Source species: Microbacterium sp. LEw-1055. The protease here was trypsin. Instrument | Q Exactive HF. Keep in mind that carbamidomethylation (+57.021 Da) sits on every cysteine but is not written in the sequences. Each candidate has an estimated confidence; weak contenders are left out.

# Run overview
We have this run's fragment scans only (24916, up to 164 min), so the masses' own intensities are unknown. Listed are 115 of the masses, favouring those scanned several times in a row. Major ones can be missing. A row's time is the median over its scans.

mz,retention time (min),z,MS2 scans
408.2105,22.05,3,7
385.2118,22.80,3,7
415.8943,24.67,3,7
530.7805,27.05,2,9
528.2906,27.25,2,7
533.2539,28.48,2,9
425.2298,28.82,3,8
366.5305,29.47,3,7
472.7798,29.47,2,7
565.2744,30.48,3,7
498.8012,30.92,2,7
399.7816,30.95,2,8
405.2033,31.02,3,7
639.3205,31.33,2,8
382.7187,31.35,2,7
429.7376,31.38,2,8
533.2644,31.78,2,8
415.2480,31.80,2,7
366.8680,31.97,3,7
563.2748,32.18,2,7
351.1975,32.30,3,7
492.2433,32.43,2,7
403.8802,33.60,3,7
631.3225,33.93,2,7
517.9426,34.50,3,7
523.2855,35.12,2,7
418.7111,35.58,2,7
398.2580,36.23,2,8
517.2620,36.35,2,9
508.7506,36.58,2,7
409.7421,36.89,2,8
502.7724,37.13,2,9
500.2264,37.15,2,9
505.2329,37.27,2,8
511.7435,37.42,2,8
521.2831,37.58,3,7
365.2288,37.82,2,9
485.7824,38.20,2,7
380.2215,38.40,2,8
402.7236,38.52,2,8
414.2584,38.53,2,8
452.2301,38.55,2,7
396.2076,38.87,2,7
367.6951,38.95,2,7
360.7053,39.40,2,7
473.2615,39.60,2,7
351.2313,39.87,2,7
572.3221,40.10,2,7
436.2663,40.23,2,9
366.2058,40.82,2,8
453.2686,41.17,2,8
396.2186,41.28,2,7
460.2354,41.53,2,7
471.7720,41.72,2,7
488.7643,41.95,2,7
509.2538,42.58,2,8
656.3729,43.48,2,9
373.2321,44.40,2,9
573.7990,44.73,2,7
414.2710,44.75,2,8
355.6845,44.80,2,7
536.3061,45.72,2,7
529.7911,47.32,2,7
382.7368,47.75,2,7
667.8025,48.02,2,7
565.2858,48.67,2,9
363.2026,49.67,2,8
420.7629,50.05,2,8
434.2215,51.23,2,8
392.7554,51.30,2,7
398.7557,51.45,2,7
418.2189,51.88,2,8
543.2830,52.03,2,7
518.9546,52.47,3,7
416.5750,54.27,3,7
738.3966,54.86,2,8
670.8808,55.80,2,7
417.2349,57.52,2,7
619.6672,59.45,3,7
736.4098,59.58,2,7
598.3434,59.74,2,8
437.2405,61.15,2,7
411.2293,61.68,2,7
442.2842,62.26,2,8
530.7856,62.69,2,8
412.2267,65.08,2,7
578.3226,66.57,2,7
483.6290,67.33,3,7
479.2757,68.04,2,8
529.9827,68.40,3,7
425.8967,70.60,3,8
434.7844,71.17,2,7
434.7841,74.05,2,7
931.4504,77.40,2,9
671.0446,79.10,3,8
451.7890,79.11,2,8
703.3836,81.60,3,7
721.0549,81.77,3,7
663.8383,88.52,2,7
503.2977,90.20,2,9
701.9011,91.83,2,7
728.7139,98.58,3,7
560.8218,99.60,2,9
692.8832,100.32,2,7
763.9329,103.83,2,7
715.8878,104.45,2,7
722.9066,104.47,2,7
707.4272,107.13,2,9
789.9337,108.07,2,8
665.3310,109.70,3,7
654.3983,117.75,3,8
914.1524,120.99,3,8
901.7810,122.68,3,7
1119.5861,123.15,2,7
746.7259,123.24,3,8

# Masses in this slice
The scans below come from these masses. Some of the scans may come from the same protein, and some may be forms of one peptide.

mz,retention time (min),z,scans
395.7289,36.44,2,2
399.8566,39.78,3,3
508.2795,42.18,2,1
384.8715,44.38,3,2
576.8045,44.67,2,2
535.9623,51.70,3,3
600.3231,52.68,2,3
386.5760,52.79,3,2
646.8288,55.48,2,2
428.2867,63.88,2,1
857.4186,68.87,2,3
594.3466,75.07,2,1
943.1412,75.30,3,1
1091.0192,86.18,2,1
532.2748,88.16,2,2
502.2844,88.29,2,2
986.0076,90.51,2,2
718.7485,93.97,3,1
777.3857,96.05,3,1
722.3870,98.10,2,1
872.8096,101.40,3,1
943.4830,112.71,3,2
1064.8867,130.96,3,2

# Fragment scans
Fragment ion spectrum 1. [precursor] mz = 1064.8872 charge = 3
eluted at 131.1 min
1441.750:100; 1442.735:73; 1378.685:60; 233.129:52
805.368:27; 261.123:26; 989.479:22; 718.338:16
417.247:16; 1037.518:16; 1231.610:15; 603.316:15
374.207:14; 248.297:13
Potential peptides:
- VLAADGSLAHTAAAEPYLPIIEALSDADLER [0.90]
Identified fragments:
PY-28 internal: 233.129
PY internal: 261.123
PYL internal: 374.207
y(3): 417.247
y(5): 603.316
y(6): 718.338
y(7): 805.368
y(9): 989.479
y(11): 1231.610
b(15): 1378.685
y(13): 1441.750

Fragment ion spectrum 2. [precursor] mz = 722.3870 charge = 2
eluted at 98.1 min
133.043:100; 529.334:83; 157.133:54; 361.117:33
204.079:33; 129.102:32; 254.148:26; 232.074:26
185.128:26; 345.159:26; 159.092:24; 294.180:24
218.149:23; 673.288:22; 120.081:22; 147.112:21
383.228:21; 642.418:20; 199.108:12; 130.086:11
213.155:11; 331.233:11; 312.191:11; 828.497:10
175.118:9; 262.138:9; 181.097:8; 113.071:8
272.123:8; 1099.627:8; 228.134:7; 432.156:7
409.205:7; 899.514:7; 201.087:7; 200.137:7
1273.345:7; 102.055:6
Potential peptides:
- ALCAEAWLPTIAK [0.99]
Identified fragments:
immonium E: 102.055
y(1)-18: 129.102
y(1)-17: 130.086
immonium C(cam): 133.043
y(1): 147.112
a(2): 157.133
immonium W: 159.092
PT-18 internal: 181.097
b(2): 185.128
PT internal: 199.108
y(2)-18: 200.137
AE internal: 201.087
CA-28 internal: 204.079
y(2): 218.149
CA internal: 232.074
AEA internal: 272.123
LPT-18 internal: 294.180
LPT internal: 312.191
y(3): 331.233
b(3): 345.159
CAE internal: 361.117
PTIA internal: 383.228
CAEA internal: 432.156
y(5): 529.334
y(6): 642.418
y(7): 828.497

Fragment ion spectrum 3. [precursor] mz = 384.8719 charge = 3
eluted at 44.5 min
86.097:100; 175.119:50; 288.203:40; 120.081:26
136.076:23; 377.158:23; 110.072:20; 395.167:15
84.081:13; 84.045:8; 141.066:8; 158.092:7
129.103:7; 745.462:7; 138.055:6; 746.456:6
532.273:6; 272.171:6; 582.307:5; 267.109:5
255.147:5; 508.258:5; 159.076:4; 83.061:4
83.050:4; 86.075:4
Potential peptides:
- HEQLIEDIR [0.99]
Identified fragments:
immonium E-18: 84.045
immonium L/I: 86.097
immonium H: 110.072
y(1)-17: 158.092
y(1): 175.119
b(2): 267.109
y(2): 288.203
b(3)-18: 377.158
b(3): 395.167
y(4): 532.273

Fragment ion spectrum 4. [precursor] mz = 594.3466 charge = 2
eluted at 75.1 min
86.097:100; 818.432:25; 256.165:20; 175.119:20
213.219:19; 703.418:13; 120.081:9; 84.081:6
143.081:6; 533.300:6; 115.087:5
Potential peptides:
- AALIDGIVTASR via the M+1 peak [0.99]
Identified fragments:
immonium L/I: 86.097
a(2): 115.087
b(2): 143.081
y(1): 175.119
b(3): 256.165
y(5): 533.300
y(7): 703.418
y(8): 818.432

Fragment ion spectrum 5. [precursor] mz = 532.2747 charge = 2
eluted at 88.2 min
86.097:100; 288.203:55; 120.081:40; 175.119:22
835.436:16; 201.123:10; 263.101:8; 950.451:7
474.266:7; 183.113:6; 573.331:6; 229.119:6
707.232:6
Potential peptides:
- IDFDVADLR [0.99]
Identified fragments:
immonium L/I: 86.097
immonium F: 120.081
y(1): 175.119
a(2): 201.123
b(2): 229.119
DF internal: 263.101
y(2): 288.203
y(4): 474.266
y(5): 573.331
y(7): 835.436
y(8): 950.451

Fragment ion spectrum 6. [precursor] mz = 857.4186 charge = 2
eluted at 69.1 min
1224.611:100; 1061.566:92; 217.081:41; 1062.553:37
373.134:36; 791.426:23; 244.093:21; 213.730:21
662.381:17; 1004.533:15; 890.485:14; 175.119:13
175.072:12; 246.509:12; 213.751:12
Potential peptides:
- SSSEVYGNVESSSLLR [0.99]
Identified fragments:
b(2): 175.072
y(1): 175.119
SE internal: 217.081
b(3)-18: 244.093
b(4)-18: 373.134
y(6): 662.381
y(7): 791.426
y(8): 890.485
y(9): 1004.533
y(10): 1061.566
y(11): 1224.611

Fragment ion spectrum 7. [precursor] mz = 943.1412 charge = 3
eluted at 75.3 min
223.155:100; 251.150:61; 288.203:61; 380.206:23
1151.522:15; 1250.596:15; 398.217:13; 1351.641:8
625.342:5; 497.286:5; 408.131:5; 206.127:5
Potential peptides:
- HIFVQLVDDSKGHTVASASTMEADLR [0.90]
Identified fragments:
a(2): 223.155
b(2): 251.150
y(2): 288.203
b(3)-18: 380.206
b(3): 398.217
b(4): 497.286
b(5): 625.342
y(11): 1151.522
y(12): 1250.596
y(13): 1351.641

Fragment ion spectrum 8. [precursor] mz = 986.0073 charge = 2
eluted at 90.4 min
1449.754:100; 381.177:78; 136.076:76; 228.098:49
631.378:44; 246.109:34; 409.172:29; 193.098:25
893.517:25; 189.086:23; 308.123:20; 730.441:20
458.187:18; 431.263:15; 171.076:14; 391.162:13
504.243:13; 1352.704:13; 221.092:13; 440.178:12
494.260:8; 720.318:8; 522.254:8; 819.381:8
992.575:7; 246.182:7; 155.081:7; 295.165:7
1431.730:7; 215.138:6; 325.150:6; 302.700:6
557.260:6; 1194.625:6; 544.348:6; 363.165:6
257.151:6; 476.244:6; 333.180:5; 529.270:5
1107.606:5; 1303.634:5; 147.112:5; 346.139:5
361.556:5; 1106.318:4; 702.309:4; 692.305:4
Potential peptides:
- TSGYLPGTSDVYVSLGQVK [0.99]
Identified fragments:
immonium Y: 136.076
y(1): 147.112
PG internal: 155.081
b(2)-18: 171.076
b(2): 189.086
GY-28 internal: 193.098
GY internal: 221.092
b(3)-18: 228.098
b(3): 246.109
y(2): 246.182
SGY internal: 308.123
a(4): 381.177
b(4)-18: 391.162
b(4): 409.172
y(4): 431.263
PGTSD internal: 458.187
a(5): 494.260
b(5)-18: 504.243
b(5): 522.254
y(5): 544.348
PGTSDV internal: 557.260
y(6): 631.378
y(7): 730.441
y(8): 893.517
y(9): 992.575
y(10): 1107.606
y(11): 1194.625
y(13): 1352.704
y(14)-18: 1431.730
y(14): 1449.754

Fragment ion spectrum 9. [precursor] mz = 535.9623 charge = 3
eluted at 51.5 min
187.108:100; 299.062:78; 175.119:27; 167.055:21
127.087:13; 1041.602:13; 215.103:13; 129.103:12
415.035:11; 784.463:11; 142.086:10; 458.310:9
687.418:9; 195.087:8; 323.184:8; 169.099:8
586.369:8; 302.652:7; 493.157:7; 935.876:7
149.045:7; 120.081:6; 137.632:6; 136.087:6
Potential peptides:
- DVAAAHGVTPTQAVLR [0.90]
Identified fragments:
y(1): 175.119
a(2): 187.108
HG internal: 195.087
b(2): 215.103
y(4): 458.310
y(5): 586.369
y(6): 687.418
y(7): 784.463
y(10): 1041.602

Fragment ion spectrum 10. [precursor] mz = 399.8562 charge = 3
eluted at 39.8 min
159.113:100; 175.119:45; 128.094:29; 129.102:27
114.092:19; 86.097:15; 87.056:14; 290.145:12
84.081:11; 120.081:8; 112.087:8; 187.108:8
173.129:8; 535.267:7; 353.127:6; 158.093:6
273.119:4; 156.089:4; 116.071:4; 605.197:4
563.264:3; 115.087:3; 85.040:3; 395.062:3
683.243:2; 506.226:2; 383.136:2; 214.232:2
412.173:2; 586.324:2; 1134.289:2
Potential peptides: unidentified

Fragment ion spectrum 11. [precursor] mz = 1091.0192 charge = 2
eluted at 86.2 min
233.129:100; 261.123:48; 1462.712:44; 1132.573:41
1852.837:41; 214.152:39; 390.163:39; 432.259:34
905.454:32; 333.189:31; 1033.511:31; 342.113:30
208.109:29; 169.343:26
Potential peptides:
- LSQPYEGASDVQFYYVSAR via the M+1 peak [0.90]
Identified fragments:
y(3): 333.189
y(4): 432.259
y(7): 905.454
y(8): 1033.511
y(9): 1132.573
y(13): 1462.712

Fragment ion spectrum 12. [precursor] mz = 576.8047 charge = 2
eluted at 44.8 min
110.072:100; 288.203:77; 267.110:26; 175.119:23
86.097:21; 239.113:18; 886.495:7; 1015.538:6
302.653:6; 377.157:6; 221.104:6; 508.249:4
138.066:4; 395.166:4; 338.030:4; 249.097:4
Same neutral mass as scan 3, in a different charge state and at about the same time. The peaks in common include scan 3's b(2), b(3), y(1) and y(2).
Potential peptides:
- HEQLIEDIR [0.99]
Identified fragments:
immonium L/I: 86.097
immonium H: 110.072
y(1): 175.119
a(2): 239.113
b(2)-18: 249.097
b(2): 267.110
y(2): 288.203
b(5)-17^2+: 302.653
b(3)-18: 377.157
b(3): 395.166
b(4): 508.249
y(7): 886.495
y(8): 1015.538

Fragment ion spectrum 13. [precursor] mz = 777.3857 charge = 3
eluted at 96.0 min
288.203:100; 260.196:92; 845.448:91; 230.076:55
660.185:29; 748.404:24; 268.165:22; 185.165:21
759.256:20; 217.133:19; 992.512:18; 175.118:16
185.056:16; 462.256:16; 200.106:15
Potential peptides:
- DAKHEDGSVEVGIFPPFTDIR via the M+1 peak [0.90]
Identified fragments:
y(1): 175.118
y(2): 288.203
y(6): 748.404
y(7): 845.448
y(8): 992.512

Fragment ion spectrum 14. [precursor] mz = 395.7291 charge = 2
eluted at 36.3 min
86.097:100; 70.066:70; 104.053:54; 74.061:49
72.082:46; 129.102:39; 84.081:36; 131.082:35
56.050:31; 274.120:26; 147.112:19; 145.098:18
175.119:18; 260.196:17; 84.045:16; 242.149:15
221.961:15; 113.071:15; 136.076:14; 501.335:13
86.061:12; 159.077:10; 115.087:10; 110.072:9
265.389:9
Potential peptides:
- GTMAAVIK [0.70]
Identified fragments:
immonium V: 72.082
immonium T: 74.061
immonium K-17: 84.081
immonium L/I: 86.097
immonium M: 104.053
y(1)-18: 129.102
a(2): 131.082
y(1): 147.112
b(2): 159.077
AAV internal: 242.149
y(2): 260.196
MAA internal: 274.120
y(5): 501.335

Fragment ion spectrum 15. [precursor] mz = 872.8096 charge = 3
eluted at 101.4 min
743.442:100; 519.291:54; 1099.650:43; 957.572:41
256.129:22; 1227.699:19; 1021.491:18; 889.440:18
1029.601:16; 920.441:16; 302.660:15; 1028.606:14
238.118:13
Potential peptides:
- SLRDVGYETPSAIQAATIPTLLSGR [0.90]
Identified fragments:
PSA-18 internal: 238.118
PSA internal: 256.129
y(7): 743.442
b(8): 920.441
y(9): 957.572
b(9): 1021.491
y(10): 1028.606
y(10) M+1: 1029.601
y(11): 1099.650
y(12): 1227.699

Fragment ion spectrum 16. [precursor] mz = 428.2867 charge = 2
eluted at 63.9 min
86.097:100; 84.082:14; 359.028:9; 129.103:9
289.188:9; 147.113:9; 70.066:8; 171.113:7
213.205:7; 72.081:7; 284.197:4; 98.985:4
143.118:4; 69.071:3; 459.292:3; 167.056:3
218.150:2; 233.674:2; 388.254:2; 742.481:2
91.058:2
Potential peptides:
- IGILAVAAK [0.99]
Identified fragments:
immonium V: 72.081
immonium K-17: 84.082
immonium L/I: 86.097
y(1)-18: 129.103
a(2): 143.118
y(1): 147.113
b(2): 171.113
y(2): 218.150
b(3): 284.197
y(3): 289.188
y(4): 388.254
y(5): 459.292
y(8): 742.481

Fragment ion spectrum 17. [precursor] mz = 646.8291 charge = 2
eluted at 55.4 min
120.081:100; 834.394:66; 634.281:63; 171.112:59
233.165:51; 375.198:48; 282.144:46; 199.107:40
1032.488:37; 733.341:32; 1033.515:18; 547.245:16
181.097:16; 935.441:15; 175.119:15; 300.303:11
Potential peptides:
- LFPTTVSGDAER [0.99]
Identified fragments:
immonium F: 120.081
PT-28 internal: 171.112
y(1): 175.119
PT-18 internal: 181.097
PT internal: 199.107
a(2): 233.165
y(3): 375.198
y(5): 547.245
y(6): 634.281
y(7): 733.341
y(8): 834.394
y(9): 935.441
y(10): 1032.488

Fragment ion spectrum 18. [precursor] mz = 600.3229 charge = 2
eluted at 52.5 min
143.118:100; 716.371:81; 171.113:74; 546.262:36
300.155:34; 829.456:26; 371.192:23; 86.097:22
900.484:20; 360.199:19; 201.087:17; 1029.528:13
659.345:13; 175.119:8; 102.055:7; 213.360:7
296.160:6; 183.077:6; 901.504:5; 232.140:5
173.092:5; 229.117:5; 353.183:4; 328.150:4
Potential peptides:
- AVEALGLGEQGR [0.99]
Identified fragments:
immonium L/I: 86.097
immonium E: 102.055
a(2): 143.118
b(2): 171.113
EA-28 internal: 173.092
y(1): 175.119
EA-18 internal: 183.077
EA internal: 201.087
VE internal: 229.117
y(2): 232.140
b(3): 300.155
b(4)-18: 353.183
y(3): 360.199
b(4): 371.192
y(5): 546.262
y(6): 659.345
y(7): 716.371
y(8): 829.456
y(9): 900.484
y(10): 1029.528

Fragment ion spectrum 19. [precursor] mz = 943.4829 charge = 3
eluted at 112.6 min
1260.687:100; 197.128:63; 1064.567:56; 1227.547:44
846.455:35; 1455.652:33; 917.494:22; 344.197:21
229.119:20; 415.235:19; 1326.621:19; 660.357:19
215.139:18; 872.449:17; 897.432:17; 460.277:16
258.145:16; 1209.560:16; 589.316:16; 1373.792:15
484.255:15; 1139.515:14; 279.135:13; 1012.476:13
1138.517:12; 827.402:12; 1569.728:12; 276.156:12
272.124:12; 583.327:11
Potential peptides:
- AGTTVSHTAADGSAVELPVFASVAEAIEK [0.90]
Identified fragments:
PV internal: 197.128
VE internal: 229.119
y(2)-18: 258.145
AEA internal: 272.124
y(2): 276.156
PVF internal: 344.197
PVFA internal: 415.235
y(4): 460.277
y(5): 589.316
y(6): 660.357
y(8): 846.455
b(10): 897.432
y(9): 917.494
b(11): 1012.476
y(10): 1064.567
b(13)-18: 1138.517
b(13)-18 M+1: 1139.515
b(14)-18: 1209.560
b(14): 1227.547
y(12): 1260.687
b(15): 1326.621
y(13): 1373.792
b(16): 1455.652

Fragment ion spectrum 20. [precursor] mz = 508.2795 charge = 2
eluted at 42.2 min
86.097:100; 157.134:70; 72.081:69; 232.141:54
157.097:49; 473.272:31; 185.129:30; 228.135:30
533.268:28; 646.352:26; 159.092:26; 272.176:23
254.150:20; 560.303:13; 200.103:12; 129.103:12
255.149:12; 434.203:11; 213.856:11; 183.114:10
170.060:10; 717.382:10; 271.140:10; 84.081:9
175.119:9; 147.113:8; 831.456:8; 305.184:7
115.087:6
Potential peptides:
- VGAAALVSDGR [0.99]
Identified fragments:
immonium V: 72.081
immonium L/I: 86.097
a(2): 129.103
b(2): 157.097
y(1): 175.119
GAA internal: 200.103
b(3): 228.135
y(2): 232.141
GAAA internal: 271.140
y(4): 434.203
y(5): 533.268
y(6): 646.352
Another precursor seems to contribute: ALSALSPASAK, charge 2, m/z 508.29; its peaks: y(1) 147.113, b(2) 185.129, y(3) 305.184, y(5) 473.272, y(6) 560.303, y(9) 831.456

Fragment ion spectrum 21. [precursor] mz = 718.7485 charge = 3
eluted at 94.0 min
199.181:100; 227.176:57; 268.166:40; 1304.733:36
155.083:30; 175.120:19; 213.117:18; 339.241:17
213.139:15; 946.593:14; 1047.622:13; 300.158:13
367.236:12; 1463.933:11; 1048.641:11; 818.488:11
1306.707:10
Potential peptides:
- LLADAPGLVEQTKFNVVLAR [0.90]
Identified fragments:
PG internal: 155.083
y(1): 175.120
a(2): 199.181
b(2): 227.176
PGL internal: 268.166
LAD internal: 300.158
PGLV internal: 367.236
y(7): 818.488
y(8): 946.593
y(9): 1047.622
y(11): 1304.733

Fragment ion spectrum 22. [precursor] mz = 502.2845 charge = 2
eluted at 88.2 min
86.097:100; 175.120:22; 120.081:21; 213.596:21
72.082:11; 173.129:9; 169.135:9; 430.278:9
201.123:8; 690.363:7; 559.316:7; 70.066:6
Potential peptides:
- LSLMEALAR [0.99]
Identified fragments:
immonium L/I: 86.097
a(2): 173.129
y(1): 175.120
b(2): 201.123
y(4): 430.278
y(5): 559.316
y(6): 690.363

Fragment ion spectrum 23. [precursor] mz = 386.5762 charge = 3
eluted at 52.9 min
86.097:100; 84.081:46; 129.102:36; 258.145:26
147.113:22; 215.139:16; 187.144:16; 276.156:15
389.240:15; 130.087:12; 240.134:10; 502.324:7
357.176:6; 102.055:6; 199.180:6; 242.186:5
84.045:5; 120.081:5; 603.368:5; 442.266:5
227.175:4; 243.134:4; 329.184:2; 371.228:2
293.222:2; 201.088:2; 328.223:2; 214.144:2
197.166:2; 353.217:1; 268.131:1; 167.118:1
Potential peptides:
- LKEAITLIEK [0.99]
Identified fragments:
immonium E-18: 84.045
immonium K-17: 84.081
immonium L/I: 86.097
immonium E: 102.055
y(1)-18: 129.102
y(1)-17: 130.087
y(1): 147.113
IT-28 internal: 187.144
LI-28 internal: 199.180
EA internal: 201.088
IT internal: 215.139
LI internal: 227.175
b(2): 242.186
IE internal: 243.134
y(2)-18: 258.145
y(2): 276.156
ITL internal: 328.223
KEA internal: 329.184
b(3)-18: 353.217
b(3): 371.228
y(3): 389.240
b(4): 442.266
y(4): 502.324
y(5): 603.368

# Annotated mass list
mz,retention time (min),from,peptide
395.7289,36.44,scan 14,GTMAAVIK (uncertain)
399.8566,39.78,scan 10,no label
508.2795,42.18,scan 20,VGAAALVSDGR
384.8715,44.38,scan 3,HEQLIEDIR
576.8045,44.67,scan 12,HEQLIEDIR
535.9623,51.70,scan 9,DVAAAHGVTPTQAVLR
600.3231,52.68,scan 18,AVEALGLGEQGR
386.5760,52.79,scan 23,LKEAITLIEK
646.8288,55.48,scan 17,LFPTTVSGDAER
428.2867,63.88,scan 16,IGILAVAAK
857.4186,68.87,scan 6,SSSEVYGNVESSSLLR
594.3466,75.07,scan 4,AALIDGIVTASR via the M+1 peak
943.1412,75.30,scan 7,HIFVQLVDDSKGHTVASASTMEADLR
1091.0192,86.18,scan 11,LSQPYEGASDVQFYYVSAR via the M+1 peak
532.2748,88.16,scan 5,IDFDVADLR
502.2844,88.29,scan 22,LSLMEALAR
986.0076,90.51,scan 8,TSGYLPGTSDVYVSLGQVK
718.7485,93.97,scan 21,LLADAPGLVEQTKFNVVLAR
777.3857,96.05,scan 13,DAKHEDGSVEVGIFPPFTDIR via the M+1 peak
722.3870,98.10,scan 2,ALCAEAWLPTIAK
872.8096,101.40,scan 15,SLRDVGYETPSAIQAATIPTLLSGR
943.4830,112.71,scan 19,AGTTVSHTAADGSAVELPVFASVAEAIEK
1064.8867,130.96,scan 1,VLAADGSLAHTAAAEPYLPIIEALSDADLER